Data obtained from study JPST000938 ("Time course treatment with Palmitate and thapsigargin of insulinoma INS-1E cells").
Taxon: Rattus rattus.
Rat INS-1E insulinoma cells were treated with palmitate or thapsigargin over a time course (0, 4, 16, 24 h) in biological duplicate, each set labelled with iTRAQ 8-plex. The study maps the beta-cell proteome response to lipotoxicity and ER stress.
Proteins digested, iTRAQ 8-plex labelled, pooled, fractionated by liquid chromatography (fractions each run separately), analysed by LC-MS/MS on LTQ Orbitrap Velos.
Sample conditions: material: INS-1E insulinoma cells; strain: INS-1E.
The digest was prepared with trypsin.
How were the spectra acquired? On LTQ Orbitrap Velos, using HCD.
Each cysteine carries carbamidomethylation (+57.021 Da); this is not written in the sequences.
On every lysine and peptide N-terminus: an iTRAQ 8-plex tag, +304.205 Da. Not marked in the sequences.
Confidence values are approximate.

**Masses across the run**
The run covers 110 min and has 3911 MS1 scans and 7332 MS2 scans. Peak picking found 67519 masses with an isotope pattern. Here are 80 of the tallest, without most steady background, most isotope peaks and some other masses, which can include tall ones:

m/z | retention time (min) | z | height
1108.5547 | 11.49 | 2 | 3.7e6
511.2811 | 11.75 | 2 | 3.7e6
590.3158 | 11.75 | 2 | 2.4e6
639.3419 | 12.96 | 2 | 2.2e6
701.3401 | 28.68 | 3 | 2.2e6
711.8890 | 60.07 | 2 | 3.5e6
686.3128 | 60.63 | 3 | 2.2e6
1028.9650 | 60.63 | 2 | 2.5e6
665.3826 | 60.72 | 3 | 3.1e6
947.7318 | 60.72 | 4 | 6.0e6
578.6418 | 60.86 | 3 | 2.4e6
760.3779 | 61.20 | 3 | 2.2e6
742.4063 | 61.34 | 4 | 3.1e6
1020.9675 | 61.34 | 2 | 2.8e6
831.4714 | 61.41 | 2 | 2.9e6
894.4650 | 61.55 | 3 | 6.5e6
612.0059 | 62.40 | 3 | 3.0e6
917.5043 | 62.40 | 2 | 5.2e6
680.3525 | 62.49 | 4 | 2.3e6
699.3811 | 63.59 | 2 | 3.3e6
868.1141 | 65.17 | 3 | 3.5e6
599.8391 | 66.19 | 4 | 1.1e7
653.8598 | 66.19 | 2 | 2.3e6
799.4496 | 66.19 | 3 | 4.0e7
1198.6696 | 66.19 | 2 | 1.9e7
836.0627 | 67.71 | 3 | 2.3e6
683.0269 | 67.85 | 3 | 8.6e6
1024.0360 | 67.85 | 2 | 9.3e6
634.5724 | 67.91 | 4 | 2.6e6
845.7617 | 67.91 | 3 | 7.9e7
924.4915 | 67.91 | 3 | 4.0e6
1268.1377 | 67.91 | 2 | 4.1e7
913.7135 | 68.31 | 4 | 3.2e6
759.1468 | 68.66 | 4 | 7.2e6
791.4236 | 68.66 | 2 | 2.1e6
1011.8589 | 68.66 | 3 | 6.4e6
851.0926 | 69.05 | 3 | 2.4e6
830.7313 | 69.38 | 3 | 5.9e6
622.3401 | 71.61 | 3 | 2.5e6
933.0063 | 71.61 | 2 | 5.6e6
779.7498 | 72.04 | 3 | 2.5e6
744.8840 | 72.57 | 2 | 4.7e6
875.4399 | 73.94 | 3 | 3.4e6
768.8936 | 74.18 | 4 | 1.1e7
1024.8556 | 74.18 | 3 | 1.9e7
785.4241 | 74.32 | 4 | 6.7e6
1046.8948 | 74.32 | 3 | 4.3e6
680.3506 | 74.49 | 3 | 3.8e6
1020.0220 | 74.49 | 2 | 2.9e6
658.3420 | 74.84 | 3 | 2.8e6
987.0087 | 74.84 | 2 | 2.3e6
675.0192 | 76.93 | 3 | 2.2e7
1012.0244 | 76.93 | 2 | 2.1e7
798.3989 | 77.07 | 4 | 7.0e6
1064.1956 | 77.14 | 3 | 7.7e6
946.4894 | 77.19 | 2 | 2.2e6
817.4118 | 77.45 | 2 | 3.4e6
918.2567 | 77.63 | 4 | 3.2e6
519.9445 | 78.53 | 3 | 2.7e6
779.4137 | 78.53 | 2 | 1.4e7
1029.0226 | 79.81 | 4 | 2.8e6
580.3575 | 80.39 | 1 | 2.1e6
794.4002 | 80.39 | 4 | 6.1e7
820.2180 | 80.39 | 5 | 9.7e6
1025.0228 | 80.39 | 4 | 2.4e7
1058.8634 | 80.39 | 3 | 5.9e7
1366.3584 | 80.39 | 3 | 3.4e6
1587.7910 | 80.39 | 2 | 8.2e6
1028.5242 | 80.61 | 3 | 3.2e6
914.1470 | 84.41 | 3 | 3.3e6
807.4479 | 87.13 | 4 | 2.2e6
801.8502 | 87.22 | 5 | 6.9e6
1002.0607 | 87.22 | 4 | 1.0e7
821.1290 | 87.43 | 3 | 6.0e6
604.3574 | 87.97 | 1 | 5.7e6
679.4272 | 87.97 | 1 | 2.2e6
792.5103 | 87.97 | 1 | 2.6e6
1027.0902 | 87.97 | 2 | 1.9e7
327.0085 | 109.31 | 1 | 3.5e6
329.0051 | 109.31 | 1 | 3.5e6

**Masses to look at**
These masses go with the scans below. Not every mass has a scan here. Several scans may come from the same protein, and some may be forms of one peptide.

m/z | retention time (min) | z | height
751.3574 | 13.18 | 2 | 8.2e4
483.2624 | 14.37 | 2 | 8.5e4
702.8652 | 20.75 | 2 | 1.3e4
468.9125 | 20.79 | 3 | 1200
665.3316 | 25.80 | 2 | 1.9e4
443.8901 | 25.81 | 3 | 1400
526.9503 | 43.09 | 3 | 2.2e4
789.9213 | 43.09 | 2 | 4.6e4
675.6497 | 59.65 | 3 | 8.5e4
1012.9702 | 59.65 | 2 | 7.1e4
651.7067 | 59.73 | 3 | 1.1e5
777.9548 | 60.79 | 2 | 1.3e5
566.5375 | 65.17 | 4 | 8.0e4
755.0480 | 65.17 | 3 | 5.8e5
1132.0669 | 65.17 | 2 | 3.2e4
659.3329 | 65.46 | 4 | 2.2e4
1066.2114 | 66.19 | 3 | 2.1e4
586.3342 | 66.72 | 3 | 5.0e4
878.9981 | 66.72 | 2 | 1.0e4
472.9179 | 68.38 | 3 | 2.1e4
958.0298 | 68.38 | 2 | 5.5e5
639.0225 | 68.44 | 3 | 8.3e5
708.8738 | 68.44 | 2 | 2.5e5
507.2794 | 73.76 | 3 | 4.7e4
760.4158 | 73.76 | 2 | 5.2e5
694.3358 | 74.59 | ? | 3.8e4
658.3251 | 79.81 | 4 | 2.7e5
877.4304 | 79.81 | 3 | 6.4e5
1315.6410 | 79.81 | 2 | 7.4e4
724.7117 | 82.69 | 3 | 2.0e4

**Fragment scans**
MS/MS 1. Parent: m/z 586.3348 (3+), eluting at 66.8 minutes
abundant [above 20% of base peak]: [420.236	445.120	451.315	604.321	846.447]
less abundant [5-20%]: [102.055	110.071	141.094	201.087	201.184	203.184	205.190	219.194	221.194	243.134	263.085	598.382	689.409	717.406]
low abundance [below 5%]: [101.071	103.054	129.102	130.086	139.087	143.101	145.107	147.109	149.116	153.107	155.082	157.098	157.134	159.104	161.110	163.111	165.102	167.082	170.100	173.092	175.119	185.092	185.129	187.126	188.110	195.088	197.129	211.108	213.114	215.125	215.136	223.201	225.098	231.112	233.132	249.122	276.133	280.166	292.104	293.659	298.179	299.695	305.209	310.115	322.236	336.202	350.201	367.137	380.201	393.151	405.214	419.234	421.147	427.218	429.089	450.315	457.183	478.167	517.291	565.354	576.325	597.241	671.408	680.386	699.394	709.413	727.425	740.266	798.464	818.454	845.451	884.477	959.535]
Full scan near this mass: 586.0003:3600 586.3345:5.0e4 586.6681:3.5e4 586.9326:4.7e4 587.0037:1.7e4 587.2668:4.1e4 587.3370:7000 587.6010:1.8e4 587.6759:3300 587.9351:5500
Peak labels: 451.315 [y1 +K]; 598.382 [y2 +F]; 299.695 [y2++]; 727.425 [y3 +E]; 798.464 [y4 +A]; 420.236 [b1 +D]; 517.291 [b2 +P]; 604.321 [b3 +S]; 717.406 [b4 +L]; 846.447 [b5 +E]; 959.535 [b6 +L]; 709.413 [y3-H2O]; 699.394 [b4-H2O]; 576.325 [a3]; 689.409 [a4]; 818.454 [a5]; 157.098 [internal PS-CO]; 157.134 [internal LA-CO]; 167.082 [internal PS-H2O]; 173.092 [internal AE-CO]; 185.092 [internal PS]; 185.129 [internal LA]; 201.087 [internal AE]; 215.136 [internal LE-CO]; 243.134 [internal LE]; 280.166 [internal PSL-H2O]; 298.179 [internal PSL]; 427.218 [internal PSLE]; 102.055 [imm(E)]; 305.209 [cleaved tag]
Leading candidate: DPSLELAEFK (high)
Protein: Vacuolar protein sorting 13 homolog A (Vps13a, A0A8I5ZVN0, Rattus norvegicus)

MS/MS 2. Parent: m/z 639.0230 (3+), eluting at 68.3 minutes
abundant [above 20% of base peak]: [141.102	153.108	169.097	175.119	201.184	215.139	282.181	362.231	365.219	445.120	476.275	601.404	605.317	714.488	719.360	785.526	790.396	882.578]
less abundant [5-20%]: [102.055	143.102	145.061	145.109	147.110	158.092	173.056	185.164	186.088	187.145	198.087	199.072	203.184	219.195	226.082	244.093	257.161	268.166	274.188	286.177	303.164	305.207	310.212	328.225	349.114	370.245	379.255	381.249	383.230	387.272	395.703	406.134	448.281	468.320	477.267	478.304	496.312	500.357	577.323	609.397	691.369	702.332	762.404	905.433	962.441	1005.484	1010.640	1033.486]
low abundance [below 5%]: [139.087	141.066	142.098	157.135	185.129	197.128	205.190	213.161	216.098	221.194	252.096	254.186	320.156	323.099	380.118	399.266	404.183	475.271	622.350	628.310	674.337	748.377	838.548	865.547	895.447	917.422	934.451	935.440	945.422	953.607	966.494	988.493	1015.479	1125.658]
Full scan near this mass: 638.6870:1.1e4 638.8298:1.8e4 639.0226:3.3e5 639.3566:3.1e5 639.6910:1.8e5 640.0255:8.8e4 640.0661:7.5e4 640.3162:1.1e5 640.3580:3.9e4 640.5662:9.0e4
Peak labels: 175.119 [y1 +R]; 274.188 [y2 +V]; 387.272 [y3 +L]; 500.357 [y4 +L]; 601.404 [y5 +T]; 714.488 [y6 +I]; 785.526 [y7 +A]; 882.578 [y8 +P]; 953.607 [y9 +A]; 1010.640 [y10 +G]; 1125.658 [y11 +N(deam)]; 362.231 [b1 +G]; 476.275 [b2 +N]; 605.317 [b3 +E]; 719.360 [b4 +N]; 790.396 [b5 +A]; 905.433 [b6 +N(deam)]; 962.441 [b7 +G]; 1033.486 [b8 +A]; 158.092 [y1-NH3]; 257.161 [y2-NH3]; 370.245 [y3-NH3]; 865.547 [y8-NH3]; 702.332 [b4-NH3]; 945.422 [b7-NH3]; 1015.479 [b8-H2O]; 448.281 [a2]; 577.323 [a3]; 691.369 [a4]; 762.404 [a5]; 934.451 [a7]; 1005.484 [a8]; 141.102 [internal AP-CO]; 145.061 [internal N(deam)G-CO]; 157.135 [internal AI-CO]; 169.097 [internal AP]; 173.056 [internal N(deam)G]; 185.129 [internal AI]; 185.164 [internal LV-CO]; 186.088 [internal NA]; 187.145 [internal IT-CO]; 197.128 [internal IT-H2O]; 213.161 [internal LV]; 215.139 [internal IT]; 216.098 [internal NE-CO]; 226.082 [internal NE-H2O]; 244.093 [internal NE]; 268.166 [internal AIT-H2O]; 282.181 [internal PAI]; 286.177 [internal AIT]; 310.212 [internal ITL-H2O]; 328.225 [internal ITL]; 383.230 [internal PAIT]; 399.266 [internal AITL]; 496.312 [internal PAITL]; 609.397 [internal PAITLL]; 102.055 [imm(E)]; 305.207 [cleaved tag]; 935.440 [a7 M+1]
Leading candidate: GNENAN(deam)GAPAITLLVR (high)
Protein: FACT complex subunit (Supt16h, D4A4J0, Rattus norvegicus)

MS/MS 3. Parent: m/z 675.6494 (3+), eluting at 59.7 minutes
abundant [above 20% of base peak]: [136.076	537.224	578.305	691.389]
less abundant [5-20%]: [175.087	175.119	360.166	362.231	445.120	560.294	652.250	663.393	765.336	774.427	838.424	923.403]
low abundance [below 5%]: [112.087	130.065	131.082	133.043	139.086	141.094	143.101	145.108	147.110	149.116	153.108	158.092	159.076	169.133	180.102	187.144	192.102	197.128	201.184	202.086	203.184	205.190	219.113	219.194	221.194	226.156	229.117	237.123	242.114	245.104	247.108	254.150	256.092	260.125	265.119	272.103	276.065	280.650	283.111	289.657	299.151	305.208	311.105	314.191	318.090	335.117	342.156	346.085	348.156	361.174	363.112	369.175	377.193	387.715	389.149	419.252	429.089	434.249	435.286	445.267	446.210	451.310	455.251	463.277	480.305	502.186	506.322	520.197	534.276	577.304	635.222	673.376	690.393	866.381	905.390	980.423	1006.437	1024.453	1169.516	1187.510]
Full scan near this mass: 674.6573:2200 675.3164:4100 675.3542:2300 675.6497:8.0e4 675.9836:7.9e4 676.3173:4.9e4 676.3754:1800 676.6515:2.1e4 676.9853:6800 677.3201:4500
Peak labels: 175.119 [y1 +R]; 377.193 [y2 +W(ox)]; 537.224 [y3 +C]; 652.250 [y4 +D]; 765.336 [y5 +L]; 866.381 [y6 +T]; 923.403 [y7 +G]; 1024.453 [y8 +T]; 1187.510 [y9 +Y]; 362.231 [b1 +G]; 463.277 [b2 +T]; 578.305 [b3 +D]; 691.389 [b4 +I]; 838.424 [b5 +M(ox)]; 158.092 [y1-NH3]; 360.166 [y2-NH3]; 520.197 [y3-NH3]; 635.222 [y4-NH3]; 905.390 [y7-H2O]; 1006.437 [y8-H2O]; 1169.516 [y9-H2O]; 445.267 [b2-H2O]; 560.294 [b3-H2O]; 673.376 [b4-H2O]; 774.427 [b5-CH4SO]; 435.286 [a2]; 663.393 [a4]; 131.082 [internal TG-CO]; 159.076 [internal TG]; 229.117 [internal DI]; 237.123 [internal YT-CO]; 242.114 [internal TGT-H2O]; 247.108 [internal YT-H2O]; 260.125 [internal TGT]; 265.119 [internal YT]; 276.065 [internal DC]; 283.111 [internal M(ox)Y-CO]; 311.105 [internal M(ox)Y]; 335.117 [internal CW(ox)-CO]; 363.112 [internal CW(ox)]; 389.149 [internal LDC]; 112.087 [imm(R-NH3)]; 133.043 [imm(C(cam))]; 136.076 [imm(Y)]; 305.208 [cleaved tag]; 361.174 [y2-NH3 M+1]
Leading candidate: GTDIM(ox)YTGTLDCW(ox)R (fairly high)
Protein: ADP/ATP translocase 2 (Slc25a5, Q09073, Rattus norvegicus)

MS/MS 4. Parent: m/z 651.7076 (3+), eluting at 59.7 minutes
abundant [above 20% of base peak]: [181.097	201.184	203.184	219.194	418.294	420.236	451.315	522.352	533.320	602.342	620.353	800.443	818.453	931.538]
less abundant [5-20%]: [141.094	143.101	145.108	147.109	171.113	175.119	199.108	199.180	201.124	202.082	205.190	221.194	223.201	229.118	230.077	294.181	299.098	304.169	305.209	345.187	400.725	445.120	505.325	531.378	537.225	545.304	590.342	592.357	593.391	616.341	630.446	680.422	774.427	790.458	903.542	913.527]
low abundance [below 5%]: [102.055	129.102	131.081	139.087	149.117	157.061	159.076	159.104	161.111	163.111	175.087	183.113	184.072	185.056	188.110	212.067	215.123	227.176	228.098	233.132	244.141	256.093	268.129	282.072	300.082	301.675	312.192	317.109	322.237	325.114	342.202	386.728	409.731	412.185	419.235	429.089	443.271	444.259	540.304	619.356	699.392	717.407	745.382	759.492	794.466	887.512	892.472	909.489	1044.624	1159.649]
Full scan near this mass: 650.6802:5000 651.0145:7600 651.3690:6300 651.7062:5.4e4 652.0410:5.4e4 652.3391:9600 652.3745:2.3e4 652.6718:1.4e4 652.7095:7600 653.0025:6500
Peak labels: 451.315 [y1 +K]; 522.352 [y2 +A]; 593.391 [y3 +A]; 680.422 [y4 +S]; 794.466 [y5 +N]; 909.489 [y6 +D]; 420.236 [b1 +D]; 533.320 [b2 +L]; 620.353 [b3 +S]; 717.407 [b4 +P]; 818.453 [b5 +T]; 931.538 [b6 +L]; 1044.624 [b7 +L]; 1159.649 [b8 +D]; 892.472 [y6-NH3]; 602.342 [b3-H2O]; 699.392 [b4-H2O]; 800.443 [b5-H2O]; 913.527 [b6-H2O]; 505.325 [a2]; 592.357 [a3]; 790.458 [a5]; 903.542 [a6]; 131.081 [internal SA-CO]; 159.076 [internal SA]; 171.113 [internal PT-CO]; 181.097 [internal PT-H2O]; 183.113 [internal LS-H2O]; 184.072 [internal NS-H2O]; 199.108 [internal PT]; 199.180 [internal LL-CO]; 201.124 [internal LS]; 202.082 [internal NS]; 227.176 [internal LL]; 229.118 [internal LD]; 230.077 [internal DN]; 294.181 [internal PTL-H2O]; 299.098 [internal DNS-H2O]; 312.192 [internal PTL]; 317.109 [internal DNS]; 342.202 [internal LLD]; 540.304 [internal PTLLD]; 305.209 [cleaved tag]
Leading candidate: DLSPTLLDNSAAK (high)
Protein: CTTNBP2 N-terminal like (Cttnbp2nl, A0ABK0LXY2, Rattus norvegicus)

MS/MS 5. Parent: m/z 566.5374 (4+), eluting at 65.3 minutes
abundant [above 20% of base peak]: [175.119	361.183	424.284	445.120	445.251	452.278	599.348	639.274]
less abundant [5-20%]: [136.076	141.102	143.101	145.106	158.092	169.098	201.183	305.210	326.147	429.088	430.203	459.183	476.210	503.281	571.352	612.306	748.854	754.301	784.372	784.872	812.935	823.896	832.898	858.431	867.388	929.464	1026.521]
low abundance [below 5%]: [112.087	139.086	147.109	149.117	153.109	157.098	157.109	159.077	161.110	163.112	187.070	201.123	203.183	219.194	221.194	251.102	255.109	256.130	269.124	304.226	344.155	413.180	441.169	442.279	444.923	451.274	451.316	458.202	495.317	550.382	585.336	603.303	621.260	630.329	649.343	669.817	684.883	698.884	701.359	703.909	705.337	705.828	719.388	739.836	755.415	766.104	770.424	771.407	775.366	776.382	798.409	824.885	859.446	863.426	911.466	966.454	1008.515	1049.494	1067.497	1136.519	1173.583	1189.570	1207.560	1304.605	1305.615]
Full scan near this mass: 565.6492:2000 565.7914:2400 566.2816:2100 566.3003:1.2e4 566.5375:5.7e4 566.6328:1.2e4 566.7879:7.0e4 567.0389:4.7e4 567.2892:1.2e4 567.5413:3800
Peak labels: 175.119 [y1 +R]; 361.183 [y3 +GE]; 476.210 [y4 +N(deam)]; 639.274 [y5 +Y]; 754.301 [y6 +D]; 867.388 [y7 +I]; 966.454 [y8 +V]; 1067.497 [y9 +T]; 612.306 [y10++ +R]; 669.817 [y11++ +D]; 705.337 [y12++ +A]; 748.854 [y13++ +S]; 784.372 [y14++ +A]; 832.898 [y15++ +P]; 452.278 [b1 +F]; 599.348 [b2 +F]; 649.343 [b9++]; 698.884 [b10++ +V]; 812.935 [b12++ +ID]; 157.109 [y1-H2O]; 158.092 [y1-NH3]; 344.155 [y3-NH3]; 458.202 [y4-H2O]; 459.183 [y4-NH3]; 621.260 [y5-H2O]; 1049.494 [y9-H2O]; 603.303 [y10-H2O++]; 775.366 [y14-H2O++]; 823.896 [y15-H2O++]; 424.284 [a1]; 571.352 [a2]; 141.102 [internal PA-CO]; 159.077 [internal AS]; 169.098 [internal PA]; 187.070 [internal AD]; 201.123 [internal TV]; 256.130 [internal PAS]; 430.203 [internal SADR]; 112.087 [imm(R-NH3)]; 136.076 [imm(Y)]; 305.210 [cleaved tag]; 705.828 [y12++ M+1]; 784.872 [y14++ M+1]
Leading candidate: FFPASADRTVIDYN(deam)GER (high)
Protein: Protein disulfide-isomerase (P4hb, P04785, Rattus norvegicus)

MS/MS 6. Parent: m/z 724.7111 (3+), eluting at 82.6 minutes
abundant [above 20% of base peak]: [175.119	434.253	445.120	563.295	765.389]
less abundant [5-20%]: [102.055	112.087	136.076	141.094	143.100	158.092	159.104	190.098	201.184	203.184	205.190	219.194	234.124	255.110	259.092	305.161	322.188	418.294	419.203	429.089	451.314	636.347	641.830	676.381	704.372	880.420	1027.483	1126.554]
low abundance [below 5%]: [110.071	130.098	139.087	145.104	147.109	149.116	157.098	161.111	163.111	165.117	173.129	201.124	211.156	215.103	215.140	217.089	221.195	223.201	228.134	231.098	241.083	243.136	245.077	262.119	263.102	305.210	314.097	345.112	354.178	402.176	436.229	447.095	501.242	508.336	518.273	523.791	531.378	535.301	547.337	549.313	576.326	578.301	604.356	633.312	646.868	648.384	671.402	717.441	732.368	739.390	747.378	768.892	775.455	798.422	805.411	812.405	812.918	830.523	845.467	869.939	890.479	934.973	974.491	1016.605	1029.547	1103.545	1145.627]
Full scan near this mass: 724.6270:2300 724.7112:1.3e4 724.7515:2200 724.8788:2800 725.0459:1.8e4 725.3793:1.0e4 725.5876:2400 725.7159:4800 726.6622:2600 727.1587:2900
Peak labels: 175.119 [y1 +R]; 322.188 [y2 +F]; 436.229 [y3 +N]; 549.313 [y4 +L]; 636.347 [y5 +S]; 765.389 [y6 +E]; 880.420 [y7 +D]; 1027.483 [y8 +F]; 1126.554 [y9 +V]; 641.830 [y10++ +R]; 805.411 [y13++ +LVD]; 869.939 [y14++ +E]; 434.253 [b1 +E]; 563.295 [b2 +E]; 676.381 [b3 +L]; 775.455 [b4 +V]; 890.479 [b5 +D]; 523.791 [b6++ +R]; 1145.627 [b7 +V]; 646.868 [b8++ +F]; 704.372 [b9++ +D]; 768.892 [b10++ +E]; 812.405 [b11++ +S]; 158.092 [y1-NH3]; 305.161 [y2-NH3]; 419.203 [y3-NH3]; 747.378 [y6-H2O]; 633.312 [y10-NH3++]; 1029.547 [b6-NH3]; 535.301 [a2]; 648.384 [a3]; 518.273 [internal DRVF]; 102.055 [imm(E)]; 112.087 [imm(R-NH3)]; 305.210 [cleaved tag]; 812.918 [b11++ M+1]
Leading candidate: EELVDRVFDESLNFR (high)
Protein: RCG20491, isoform CRA_a (Cep170, A6JGC3, Rattus norvegicus)

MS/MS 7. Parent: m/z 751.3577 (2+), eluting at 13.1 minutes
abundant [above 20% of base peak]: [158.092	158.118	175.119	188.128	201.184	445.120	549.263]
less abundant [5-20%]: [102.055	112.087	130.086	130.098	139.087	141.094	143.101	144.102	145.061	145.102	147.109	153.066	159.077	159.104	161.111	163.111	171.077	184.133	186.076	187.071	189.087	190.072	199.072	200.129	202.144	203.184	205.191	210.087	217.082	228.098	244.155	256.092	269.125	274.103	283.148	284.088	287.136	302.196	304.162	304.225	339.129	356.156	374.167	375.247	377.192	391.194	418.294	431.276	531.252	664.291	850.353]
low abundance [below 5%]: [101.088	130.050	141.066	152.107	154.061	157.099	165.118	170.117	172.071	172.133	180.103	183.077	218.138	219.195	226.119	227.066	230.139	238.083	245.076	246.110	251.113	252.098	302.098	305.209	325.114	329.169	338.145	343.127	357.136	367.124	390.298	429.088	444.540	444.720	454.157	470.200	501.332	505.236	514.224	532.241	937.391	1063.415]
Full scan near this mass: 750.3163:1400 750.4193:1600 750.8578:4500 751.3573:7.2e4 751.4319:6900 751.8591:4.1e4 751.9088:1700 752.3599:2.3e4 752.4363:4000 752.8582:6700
Peak labels: 175.119 [y1 +R]; 304.162 [y2 +E]; 391.194 [y3 +S]; 549.263 [y5 +GT]; 664.291 [y6 +D]; 850.353 [y8 +GE]; 937.391 [y9 +S]; 418.294 [b1 +L]; 158.092 [y1-NH3]; 287.136 [y2-NH3]; 374.167 [y3-NH3]; 531.252 [y5-H2O]; 532.241 [y5-NH3]; 501.332 [b2-CH4SO]; 390.298 [a1]; 228.098 [internal GTS-H2O]; 246.110 [internal GTS]; 256.092 [internal SGE-H2O]; 274.103 [internal SGE]; 284.088 [internal GED-H2O]; 302.098 [internal GED]; 102.055 [imm(E)]; 112.087 [imm(R-NH3)]; 305.209 [cleaved tag]
Leading candidate: LM(ox)SGEDGTSER (high)
Protein: LIM and calponin homology domains 1 (Limch1, A0A8I5XVC5, Rattus norvegicus)

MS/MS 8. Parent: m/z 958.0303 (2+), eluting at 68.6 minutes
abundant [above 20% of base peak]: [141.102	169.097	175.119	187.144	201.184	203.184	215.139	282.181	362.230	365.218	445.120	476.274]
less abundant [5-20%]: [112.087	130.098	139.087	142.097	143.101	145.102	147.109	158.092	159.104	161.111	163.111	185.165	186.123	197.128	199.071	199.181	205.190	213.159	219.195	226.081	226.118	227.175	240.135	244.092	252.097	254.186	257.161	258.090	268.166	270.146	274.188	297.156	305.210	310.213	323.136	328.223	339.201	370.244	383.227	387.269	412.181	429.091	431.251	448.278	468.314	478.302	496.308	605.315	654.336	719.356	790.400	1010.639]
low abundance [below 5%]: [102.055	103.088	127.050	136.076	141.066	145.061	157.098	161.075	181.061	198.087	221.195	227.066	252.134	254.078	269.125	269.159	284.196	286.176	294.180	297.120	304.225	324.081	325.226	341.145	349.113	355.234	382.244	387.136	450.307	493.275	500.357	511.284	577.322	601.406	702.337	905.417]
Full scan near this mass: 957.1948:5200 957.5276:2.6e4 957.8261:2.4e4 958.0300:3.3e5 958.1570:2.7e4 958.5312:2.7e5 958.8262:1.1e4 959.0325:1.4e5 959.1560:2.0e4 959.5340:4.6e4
Same neutral mass as scan 2, at another charge and at about the same time. Recurring here: that scan's b5, b6, y1, y2, y3, y4, y5 and y10.
Peak labels: 175.119 [y1 +R]; 274.188 [y2 +V]; 387.269 [y3 +L]; 500.357 [y4 +L]; 601.406 [y5 +T]; 1010.639 [y10]; 362.230 [b1 +G]; 476.274 [b2 +N]; 605.315 [b3 +E]; 719.356 [b4 +N]; 790.400 [b5 +A]; 905.417 [b6 +N(deam)]; 158.092 [y1-NH3]; 257.161 [y2-NH3]; 370.244 [y3-NH3]; 468.314 [y9-H2O++]; 702.337 [b4-NH3]; 448.278 [a2]; 577.322 [a3]; 226.118 [internal GAP]; 240.135 [internal APA]; 244.092 [internal AN(deam)G]; 268.166 [internal AIT-H2O]; 282.181 [internal PAI]; 286.176 [internal AIT]; 297.156 [internal GAPA]; 310.213 [internal ITL-H2O]; 328.223 [internal ITL]; 341.145 [internal N(deam)GAP]; 383.227 [internal PAIT]; 496.308 [internal PAITL]; 102.055 [imm(E)]; 112.087 [imm(R-NH3)]; 305.210 [cleaved tag]
Leading candidate: GNENAN(deam)GAPAITLLVR (fairly high)
Protein: FACT complex subunit (Supt16h, D4A4J0, Rattus norvegicus)

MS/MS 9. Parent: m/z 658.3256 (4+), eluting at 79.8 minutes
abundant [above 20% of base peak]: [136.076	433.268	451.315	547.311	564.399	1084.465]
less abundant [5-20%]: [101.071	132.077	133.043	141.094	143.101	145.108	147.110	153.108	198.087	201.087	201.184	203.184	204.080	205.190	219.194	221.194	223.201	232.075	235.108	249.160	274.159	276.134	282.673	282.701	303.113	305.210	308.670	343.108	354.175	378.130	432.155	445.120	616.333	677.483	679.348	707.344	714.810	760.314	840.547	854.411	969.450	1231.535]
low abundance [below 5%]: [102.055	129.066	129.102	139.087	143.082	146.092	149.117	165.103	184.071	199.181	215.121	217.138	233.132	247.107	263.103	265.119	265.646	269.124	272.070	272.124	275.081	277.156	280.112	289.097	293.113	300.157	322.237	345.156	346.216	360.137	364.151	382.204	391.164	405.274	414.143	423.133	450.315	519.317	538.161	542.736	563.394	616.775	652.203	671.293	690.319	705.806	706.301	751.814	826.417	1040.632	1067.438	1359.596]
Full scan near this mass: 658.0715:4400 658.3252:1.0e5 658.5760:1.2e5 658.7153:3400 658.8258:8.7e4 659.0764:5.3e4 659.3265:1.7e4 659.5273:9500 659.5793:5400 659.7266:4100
Peak labels: 451.315 [y1 +K]; 564.399 [y2 +I]; 282.701 [y2++]; 677.483 [y3 +L]; 840.547 [y4 +Y]; 1040.632 [y6 +AE]; 433.268 [b1 +Q]; 547.311 [b2 +N]; 707.344 [b3 +C]; 854.411 [b4 +F]; 969.450 [b5 +D]; 1084.465 [b6 +D]; 1231.535 [b7 +F]; 1359.596 [b8 +Q]; 690.319 [b3-NH3]; 1067.438 [b6-NH3]; 405.274 [a1]; 519.317 [a2]; 679.348 [a3]; 826.417 [a4]; 143.082 [internal AA]; 201.087 [internal AE]; 204.080 [internal CA-CO]; 232.075 [internal CA]; 235.108 [internal FD-CO]; 249.160 [internal YL-CO]; 263.103 [internal FD]; 265.119 [internal EY-CO]; 272.124 [internal AAE]; 275.081 [internal NC]; 276.134 [internal FQ]; 277.156 [internal YL]; 289.097 [internal QC]; 293.113 [internal EY]; 303.113 [internal CAA]; 360.137 [internal QCA]; 364.151 [internal AEY]; 378.130 [internal FDD]; 391.164 [internal DFQ]; 423.133 [internal CFD]; 432.155 [internal CAAE]; 538.161 [internal CFDD]; 101.071 [imm(Q)]; 102.055 [imm(E)]; 133.043 [imm(C(cam))]; 136.076 [imm(Y)]; 305.210 [cleaved tag]
Leading candidate: QNCFDDFQCAAEYLIK (high)
Protein: Prolyl endopeptidase (Prep, O70196, Rattus norvegicus)

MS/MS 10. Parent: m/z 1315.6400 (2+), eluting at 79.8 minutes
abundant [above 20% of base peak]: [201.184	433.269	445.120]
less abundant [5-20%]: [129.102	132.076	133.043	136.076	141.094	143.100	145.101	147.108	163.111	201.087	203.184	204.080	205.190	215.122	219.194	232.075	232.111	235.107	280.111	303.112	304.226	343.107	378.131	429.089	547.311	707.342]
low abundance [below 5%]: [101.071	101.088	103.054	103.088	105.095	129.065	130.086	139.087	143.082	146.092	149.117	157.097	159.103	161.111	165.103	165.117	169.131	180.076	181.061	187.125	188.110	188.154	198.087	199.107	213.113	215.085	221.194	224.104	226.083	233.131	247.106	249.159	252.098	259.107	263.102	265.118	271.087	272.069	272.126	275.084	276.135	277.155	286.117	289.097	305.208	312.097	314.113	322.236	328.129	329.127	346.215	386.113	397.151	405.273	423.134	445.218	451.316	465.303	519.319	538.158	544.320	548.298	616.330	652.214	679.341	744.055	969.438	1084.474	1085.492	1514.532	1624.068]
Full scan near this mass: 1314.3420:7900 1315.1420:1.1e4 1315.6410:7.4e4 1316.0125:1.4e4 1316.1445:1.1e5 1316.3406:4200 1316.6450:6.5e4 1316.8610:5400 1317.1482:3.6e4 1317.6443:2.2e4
Same neutral mass as scan 9, in a different charge state and at about the same time. The peaks in common include that scan's b1, b2, b3, b5, b6 and y1.
Peak labels: 451.316 [y1 +K]; 433.269 [b1 +Q]; 547.311 [b2 +N]; 707.342 [b3 +C]; 969.438 [b5 +FD]; 1084.474 [b6 +D]; 405.273 [a1]; 519.319 [a2]; 679.341 [a3]; 101.071 [imm(Q)]; 133.043 [imm(C(cam))]; 136.076 [imm(Y)]; 305.208 [cleaved tag]; 1085.492 [b6 M+1]
Leading candidate: QNCFDDFQCAAEYLIK (fairly high)
Protein: Prolyl endopeptidase (Prep, O70196, Rattus norvegicus)

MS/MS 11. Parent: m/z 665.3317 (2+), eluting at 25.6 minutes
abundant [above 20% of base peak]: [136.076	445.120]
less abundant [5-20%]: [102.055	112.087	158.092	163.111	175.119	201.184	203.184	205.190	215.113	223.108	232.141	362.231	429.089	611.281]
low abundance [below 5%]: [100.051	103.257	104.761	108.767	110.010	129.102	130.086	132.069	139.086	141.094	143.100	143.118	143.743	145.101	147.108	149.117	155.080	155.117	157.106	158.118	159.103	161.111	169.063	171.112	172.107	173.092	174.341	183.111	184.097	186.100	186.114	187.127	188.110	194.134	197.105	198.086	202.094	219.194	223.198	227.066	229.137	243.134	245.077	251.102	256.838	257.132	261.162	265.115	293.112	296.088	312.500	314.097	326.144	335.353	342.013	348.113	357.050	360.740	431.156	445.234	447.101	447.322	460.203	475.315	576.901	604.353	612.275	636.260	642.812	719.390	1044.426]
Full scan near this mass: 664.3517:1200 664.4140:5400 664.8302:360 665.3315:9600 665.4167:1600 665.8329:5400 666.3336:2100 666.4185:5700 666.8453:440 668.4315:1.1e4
Peak labels: 175.119 [y1 +R]; 232.141 [y2 +G]; 611.281 [y5 +SYE]; 362.231 [b1 +G]; 475.315 [b2 +L]; 604.353 [b3 +E]; 719.390 [b4 +D]; 157.106 [y1-H2O]; 158.092 [y1-NH3]; 215.113 [y2-NH3]; 447.322 [a2]; 102.055 [imm(E)]; 112.087 [imm(R-NH3)]; 136.076 [imm(Y)]; 612.275 [y5 M+1]
Leading candidate: GLEDSYEGR (high)
Protein: Putative phospholipase B-like 2 (Plbd2, Q4QQW8, Rattus norvegicus)

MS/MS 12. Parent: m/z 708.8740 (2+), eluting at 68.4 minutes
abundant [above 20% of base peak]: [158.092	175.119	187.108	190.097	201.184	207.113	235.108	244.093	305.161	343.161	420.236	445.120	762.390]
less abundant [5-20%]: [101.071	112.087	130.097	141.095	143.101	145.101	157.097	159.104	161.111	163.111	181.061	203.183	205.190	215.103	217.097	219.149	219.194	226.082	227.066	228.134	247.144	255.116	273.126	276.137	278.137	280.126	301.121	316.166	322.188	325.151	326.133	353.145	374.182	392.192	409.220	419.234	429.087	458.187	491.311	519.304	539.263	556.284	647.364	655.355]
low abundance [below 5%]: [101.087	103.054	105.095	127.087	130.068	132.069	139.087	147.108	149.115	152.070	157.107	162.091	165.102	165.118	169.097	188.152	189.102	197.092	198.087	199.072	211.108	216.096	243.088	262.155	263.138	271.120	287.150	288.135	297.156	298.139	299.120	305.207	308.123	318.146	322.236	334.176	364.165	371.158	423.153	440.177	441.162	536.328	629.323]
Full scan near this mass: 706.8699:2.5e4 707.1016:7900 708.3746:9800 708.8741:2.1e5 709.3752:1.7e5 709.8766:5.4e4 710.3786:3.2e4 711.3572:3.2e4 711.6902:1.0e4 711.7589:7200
Peak labels: 175.119 [y1 +R]; 322.188 [y2 +F]; 409.220 [y3 +S]; 556.284 [y4 +F]; 655.355 [y5 +V]; 420.236 [b1 +D]; 519.304 [b2 +V]; 647.364 [b3 +Q]; 762.390 [b4 +D]; 157.107 [y1-H2O]; 158.092 [y1-NH3]; 305.161 [y2-NH3]; 392.192 [y3-NH3]; 539.263 [y4-NH3]; 491.311 [a2]; 316.166 [internal VFS-H2O]; 334.176 [internal VFS]; 343.161 [internal VQD]; 101.071 [imm(Q)]; 112.087 [imm(R-NH3)]; 305.207 [cleaved tag]
Leading candidate: DVQDVFSFR (high)
Protein: Signal transducer and activator of transcription (Stat2, Q5XI26, Rattus norvegicus)

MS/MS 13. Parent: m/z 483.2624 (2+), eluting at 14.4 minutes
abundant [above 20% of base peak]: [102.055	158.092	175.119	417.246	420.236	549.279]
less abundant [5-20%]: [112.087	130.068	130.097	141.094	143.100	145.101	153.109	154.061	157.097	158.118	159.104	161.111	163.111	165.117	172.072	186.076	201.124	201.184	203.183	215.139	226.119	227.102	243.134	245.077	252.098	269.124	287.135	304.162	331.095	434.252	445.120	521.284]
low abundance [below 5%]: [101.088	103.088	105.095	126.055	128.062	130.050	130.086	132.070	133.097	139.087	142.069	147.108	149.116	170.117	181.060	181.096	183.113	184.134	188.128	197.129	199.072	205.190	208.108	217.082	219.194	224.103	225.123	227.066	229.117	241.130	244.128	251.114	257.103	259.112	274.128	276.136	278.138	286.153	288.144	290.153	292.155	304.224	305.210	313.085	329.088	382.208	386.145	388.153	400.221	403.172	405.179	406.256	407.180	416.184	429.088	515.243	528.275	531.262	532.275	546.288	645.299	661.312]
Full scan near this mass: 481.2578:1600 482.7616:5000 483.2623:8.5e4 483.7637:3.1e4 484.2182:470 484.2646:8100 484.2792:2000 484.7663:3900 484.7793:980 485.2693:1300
Peak labels: no ion series assigned
Leading candidate: unidentified

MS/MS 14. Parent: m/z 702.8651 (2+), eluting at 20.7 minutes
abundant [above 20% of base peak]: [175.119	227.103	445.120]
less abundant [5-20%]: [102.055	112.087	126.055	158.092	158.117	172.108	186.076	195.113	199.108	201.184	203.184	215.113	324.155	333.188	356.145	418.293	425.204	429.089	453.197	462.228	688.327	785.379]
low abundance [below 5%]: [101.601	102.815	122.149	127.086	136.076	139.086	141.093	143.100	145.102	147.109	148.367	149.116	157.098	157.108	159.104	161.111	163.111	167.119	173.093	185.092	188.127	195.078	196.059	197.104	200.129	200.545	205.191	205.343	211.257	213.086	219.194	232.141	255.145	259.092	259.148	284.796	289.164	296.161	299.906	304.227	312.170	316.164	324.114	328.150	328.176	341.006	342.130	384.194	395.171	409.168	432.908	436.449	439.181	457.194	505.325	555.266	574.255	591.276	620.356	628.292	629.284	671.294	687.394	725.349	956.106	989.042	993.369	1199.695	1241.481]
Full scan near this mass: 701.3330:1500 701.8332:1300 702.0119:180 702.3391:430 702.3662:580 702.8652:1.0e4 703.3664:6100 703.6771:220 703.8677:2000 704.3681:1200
Peak labels: 175.119 [y1 +R]; 232.141 [y2 +G]; 333.188 [y3 +T]; 462.228 [y4 +E]; 591.276 [y5 +E]; 688.327 [y6 +P]; 785.379 [y7 +P]; 418.293 [b1 +L]; 505.325 [b2 +S]; 620.356 [b3 +D]; 157.108 [y1-H2O]; 158.092 [y1-NH3]; 215.113 [y2-NH3]; 316.164 [y3-NH3]; 671.294 [y6-NH3]; 324.155 [internal PPE]; 356.145 [internal PEE]; 439.181 [internal DPPE]; 453.197 [internal PPEE]; 457.194 [internal PEET]; 102.055 [imm(E)]; 112.087 [imm(R-NH3)]
Leading candidate: LSDPPEETGR (high)
Protein: COX assembly mitochondrial protein (Cmc2, A0A8I6A307, Rattus norvegicus)

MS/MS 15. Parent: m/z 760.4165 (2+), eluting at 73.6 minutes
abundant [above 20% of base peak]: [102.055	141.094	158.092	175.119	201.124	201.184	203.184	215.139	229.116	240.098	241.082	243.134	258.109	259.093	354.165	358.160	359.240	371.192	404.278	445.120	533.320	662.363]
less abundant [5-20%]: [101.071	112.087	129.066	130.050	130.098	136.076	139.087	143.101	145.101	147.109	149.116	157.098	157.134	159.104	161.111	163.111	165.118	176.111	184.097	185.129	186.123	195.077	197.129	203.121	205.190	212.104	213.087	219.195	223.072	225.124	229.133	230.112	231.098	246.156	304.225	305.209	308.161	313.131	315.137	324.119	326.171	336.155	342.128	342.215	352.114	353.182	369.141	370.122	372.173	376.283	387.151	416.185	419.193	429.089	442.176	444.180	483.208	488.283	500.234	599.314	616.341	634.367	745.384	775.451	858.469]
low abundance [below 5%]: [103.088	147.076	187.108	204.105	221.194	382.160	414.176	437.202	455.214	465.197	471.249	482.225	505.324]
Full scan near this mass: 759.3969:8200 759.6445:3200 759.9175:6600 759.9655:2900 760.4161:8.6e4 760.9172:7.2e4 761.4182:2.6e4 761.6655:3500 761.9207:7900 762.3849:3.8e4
Peak labels: 175.119 [y1 +R]; 246.156 [y2 +A]; 359.240 [y3 +L]; 488.283 [y4 +E]; 616.341 [y5 +Q]; 745.384 [y6 +E]; 858.469 [y7 +L]; 404.278 [b1 +V]; 533.320 [b2 +E]; 662.363 [b3 +E]; 775.451 [b4 +L]; 158.092 [y1-NH3]; 342.215 [y3-NH3]; 599.314 [y5-NH3]; 376.283 [a1]; 505.324 [a2]; 634.367 [a3]; 353.182 [internal LEQ-H2O]; 354.165 [internal EEL-H2O]; 369.141 [internal EQE-H2O]; 371.192 [internal LEQ]; 372.173 [internal EEL]; 387.151 [internal EQE]; 500.234 [internal ELEQ]; 101.071 [imm(Q)]; 102.055 [imm(E)]; 112.087 [imm(R-NH3)]; 305.209 [cleaved tag]
Leading candidate: VEELEQELAR (high)
Protein: Ubiquitin-like modifier-activating enzyme 5 (Uba5, Q5M7A4, Rattus norvegicus)

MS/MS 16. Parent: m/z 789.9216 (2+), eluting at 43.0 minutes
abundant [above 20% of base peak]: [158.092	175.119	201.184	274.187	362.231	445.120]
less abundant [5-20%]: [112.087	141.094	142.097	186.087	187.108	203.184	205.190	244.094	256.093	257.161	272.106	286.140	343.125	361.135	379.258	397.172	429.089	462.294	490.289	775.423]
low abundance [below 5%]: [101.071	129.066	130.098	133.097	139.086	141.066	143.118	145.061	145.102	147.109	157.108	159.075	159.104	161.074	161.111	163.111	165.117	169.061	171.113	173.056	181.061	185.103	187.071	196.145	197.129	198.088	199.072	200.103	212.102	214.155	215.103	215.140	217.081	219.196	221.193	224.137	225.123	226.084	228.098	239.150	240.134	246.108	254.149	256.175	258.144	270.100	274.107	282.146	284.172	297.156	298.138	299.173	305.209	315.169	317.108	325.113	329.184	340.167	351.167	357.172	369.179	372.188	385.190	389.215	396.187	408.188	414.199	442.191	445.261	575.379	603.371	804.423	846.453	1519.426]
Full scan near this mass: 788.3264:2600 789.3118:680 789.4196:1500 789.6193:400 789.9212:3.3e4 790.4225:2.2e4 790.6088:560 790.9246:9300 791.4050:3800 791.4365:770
Peak labels: 175.119 [y1 +R]; 274.187 [y2 +V]; 389.215 [y3 +D]; 804.423 [y8]; 362.231 [b1 +G]; 490.289 [b2 +Q]; 603.371 [b3 +L]; 775.423 [b5 +GD]; 846.453 [b6 +A]; 157.108 [y1-H2O]; 158.092 [y1-NH3]; 256.175 [y2-H2O]; 257.161 [y2-NH3]; 372.188 [y3-NH3]; 462.294 [a2]; 575.379 [a3]; 141.066 [internal GT-H2O]; 143.118 [internal LG-CO]; 145.061 [internal SG]; 159.075 [internal GT]; 171.113 [internal LG]; 173.056 [internal GD]; 187.071 [internal DA]; 187.108 [internal VS]; 199.072 [internal TD-H2O]; 215.103 [internal DV]; 217.081 [internal TD]; 228.098 [internal SGT-H2O]; 240.134 [internal AVS-H2O]; 244.094 [internal GDA]; 246.108 [internal SGT]; 256.093 [internal GTD-H2O]; 258.144 [internal AVS]; 274.107 [internal GTD]; 286.140 [internal LGD]; 299.173 [internal QLG]; 315.169 [internal AVSG]; 357.172 [internal LGDA]; 361.135 [internal SGTD]; 414.199 [internal QLGD]; 101.071 [imm(Q)]; 112.087 [imm(R-NH3)]; 305.209 [cleaved tag]
Leading candidate: GQLGDAVSGTDVR (high)
Protein: LIM and calponin homology domains 1 (Limch1, A0A8I5XVC5, Rattus norvegicus)

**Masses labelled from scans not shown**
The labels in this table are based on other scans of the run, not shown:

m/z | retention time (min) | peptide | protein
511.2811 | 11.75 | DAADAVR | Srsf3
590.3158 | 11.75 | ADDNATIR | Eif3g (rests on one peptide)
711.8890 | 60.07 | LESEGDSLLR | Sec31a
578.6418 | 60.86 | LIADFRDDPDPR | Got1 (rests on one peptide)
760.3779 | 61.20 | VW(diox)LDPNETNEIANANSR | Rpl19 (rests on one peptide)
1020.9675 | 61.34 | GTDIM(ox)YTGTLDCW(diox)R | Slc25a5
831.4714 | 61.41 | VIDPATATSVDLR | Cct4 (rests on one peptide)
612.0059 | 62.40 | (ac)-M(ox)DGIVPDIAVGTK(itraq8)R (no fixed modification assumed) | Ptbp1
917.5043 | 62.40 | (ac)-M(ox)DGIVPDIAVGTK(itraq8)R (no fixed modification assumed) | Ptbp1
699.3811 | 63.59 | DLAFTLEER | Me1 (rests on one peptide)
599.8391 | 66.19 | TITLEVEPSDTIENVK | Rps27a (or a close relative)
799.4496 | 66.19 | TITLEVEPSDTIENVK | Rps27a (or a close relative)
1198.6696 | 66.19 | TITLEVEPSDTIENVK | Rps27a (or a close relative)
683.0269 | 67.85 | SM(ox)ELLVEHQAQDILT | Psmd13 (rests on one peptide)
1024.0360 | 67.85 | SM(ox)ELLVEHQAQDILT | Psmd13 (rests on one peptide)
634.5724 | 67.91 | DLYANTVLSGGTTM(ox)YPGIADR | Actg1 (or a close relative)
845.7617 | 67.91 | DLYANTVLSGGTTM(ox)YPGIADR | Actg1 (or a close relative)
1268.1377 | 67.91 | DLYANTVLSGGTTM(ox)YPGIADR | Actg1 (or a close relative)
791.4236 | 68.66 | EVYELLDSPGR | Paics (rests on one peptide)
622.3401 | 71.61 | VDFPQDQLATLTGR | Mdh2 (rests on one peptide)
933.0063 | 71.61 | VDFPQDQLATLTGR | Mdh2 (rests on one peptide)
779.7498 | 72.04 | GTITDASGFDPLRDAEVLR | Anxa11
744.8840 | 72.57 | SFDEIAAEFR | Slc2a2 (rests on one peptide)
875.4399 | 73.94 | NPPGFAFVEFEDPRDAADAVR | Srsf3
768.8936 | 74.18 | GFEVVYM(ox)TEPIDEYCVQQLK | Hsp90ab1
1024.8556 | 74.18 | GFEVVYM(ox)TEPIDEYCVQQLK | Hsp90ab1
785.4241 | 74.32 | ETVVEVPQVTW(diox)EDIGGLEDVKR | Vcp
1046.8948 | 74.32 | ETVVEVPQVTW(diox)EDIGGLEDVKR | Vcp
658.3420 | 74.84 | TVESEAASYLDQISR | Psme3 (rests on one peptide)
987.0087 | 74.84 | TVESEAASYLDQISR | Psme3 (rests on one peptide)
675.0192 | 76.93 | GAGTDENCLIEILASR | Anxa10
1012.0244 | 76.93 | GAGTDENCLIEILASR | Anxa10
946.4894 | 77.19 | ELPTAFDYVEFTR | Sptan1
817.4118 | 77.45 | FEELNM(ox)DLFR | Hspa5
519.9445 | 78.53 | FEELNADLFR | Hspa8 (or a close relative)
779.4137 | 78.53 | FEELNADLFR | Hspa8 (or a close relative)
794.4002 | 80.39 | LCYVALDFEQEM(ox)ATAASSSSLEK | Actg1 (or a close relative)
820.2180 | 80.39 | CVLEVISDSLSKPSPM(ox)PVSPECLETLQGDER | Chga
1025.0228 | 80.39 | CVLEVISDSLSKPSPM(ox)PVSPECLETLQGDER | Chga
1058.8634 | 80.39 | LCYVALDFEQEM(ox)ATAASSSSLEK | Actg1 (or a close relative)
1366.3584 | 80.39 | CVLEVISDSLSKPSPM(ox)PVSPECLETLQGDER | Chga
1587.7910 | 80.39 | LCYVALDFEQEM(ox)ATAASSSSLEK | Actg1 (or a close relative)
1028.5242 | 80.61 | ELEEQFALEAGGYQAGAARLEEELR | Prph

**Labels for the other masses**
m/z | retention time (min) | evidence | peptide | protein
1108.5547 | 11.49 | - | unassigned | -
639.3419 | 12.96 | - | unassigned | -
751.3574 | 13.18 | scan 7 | LM(ox)SGEDGTSER | Limch1
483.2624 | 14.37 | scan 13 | unassigned | -
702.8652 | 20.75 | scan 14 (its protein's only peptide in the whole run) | LSDPPEETGR | Cmc2 (rests on one peptide)
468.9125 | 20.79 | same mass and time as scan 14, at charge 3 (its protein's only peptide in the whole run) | LSDPPEETGR | Cmc2 (rests on one peptide)
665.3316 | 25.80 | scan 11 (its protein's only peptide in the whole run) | GLEDSYEGR | Plbd2 (rests on one peptide)
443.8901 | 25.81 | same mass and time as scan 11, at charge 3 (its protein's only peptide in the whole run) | GLEDSYEGR | Plbd2 (rests on one peptide)
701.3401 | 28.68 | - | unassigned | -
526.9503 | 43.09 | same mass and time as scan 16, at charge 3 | GQLGDAVSGTDVR | Limch1
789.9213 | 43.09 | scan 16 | GQLGDAVSGTDVR | Limch1
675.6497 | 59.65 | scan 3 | GTDIM(ox)YTGTLDCW(ox)R | Slc25a5
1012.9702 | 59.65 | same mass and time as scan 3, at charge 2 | GTDIM(ox)YTGTLDCW(ox)R | Slc25a5
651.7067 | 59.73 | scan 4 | DLSPTLLDNSAAK | Cttnbp2nl
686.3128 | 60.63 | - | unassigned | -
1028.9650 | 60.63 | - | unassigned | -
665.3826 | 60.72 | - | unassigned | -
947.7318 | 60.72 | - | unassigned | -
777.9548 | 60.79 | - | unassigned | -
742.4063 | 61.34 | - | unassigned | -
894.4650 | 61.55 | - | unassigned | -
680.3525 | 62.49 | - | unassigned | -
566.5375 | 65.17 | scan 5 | FFPASADRTVIDYN(deam)GER | P4hb
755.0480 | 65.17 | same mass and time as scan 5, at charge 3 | FFPASADRTVIDYN(deam)GER | P4hb
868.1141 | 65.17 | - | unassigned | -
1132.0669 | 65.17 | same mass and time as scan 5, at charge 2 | FFPASADRTVIDYN(deam)GER | P4hb
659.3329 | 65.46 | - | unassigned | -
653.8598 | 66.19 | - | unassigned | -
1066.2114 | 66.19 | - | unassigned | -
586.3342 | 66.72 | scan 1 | DPSLELAEFK | Vps13a
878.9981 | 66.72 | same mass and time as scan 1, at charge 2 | DPSLELAEFK | Vps13a
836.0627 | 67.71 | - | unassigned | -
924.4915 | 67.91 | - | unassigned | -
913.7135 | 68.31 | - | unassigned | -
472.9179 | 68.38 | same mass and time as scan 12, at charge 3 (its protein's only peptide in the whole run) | DVQDVFSFR | Stat2 (rests on one peptide)
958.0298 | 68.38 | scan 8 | GNENAN(deam)GAPAITLLVR | Supt16h
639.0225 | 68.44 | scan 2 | GNENAN(deam)GAPAITLLVR | Supt16h
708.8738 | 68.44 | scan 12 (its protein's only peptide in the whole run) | DVQDVFSFR | Stat2 (rests on one peptide)
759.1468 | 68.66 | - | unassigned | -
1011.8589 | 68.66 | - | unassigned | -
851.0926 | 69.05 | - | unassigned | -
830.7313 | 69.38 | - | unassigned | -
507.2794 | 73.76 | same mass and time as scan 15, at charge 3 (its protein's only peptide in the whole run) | VEELEQELAR | Uba5 (rests on one peptide)
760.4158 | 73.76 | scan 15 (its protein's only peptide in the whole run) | VEELEQELAR | Uba5 (rests on one peptide)
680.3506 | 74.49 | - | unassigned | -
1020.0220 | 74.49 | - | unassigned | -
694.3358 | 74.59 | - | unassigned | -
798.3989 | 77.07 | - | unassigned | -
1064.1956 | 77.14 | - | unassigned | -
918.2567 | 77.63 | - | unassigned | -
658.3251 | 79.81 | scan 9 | QNCFDDFQCAAEYLIK | Prep
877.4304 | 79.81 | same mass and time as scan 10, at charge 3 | QNCFDDFQCAAEYLIK | Prep
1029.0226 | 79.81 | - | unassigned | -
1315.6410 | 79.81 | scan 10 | QNCFDDFQCAAEYLIK | Prep
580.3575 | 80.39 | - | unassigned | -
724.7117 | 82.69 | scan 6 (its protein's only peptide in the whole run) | EELVDRVFDESLNFR | Cep170 (rests on one peptide)
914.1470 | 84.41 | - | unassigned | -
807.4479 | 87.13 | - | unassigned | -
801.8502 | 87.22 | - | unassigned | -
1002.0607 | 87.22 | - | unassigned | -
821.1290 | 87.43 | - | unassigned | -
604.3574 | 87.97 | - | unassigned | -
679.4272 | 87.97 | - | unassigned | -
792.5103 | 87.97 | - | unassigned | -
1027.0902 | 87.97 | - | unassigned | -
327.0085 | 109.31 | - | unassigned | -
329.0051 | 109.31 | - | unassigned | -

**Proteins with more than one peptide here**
- Scans 7 and 16: 2 peptides of LIM and calponin homology domains 1 (Limch1, A0A8I5XVC5, Rattus norvegicus). These scans cover residues 845-855 and 1525-1537 of its 1561 residues.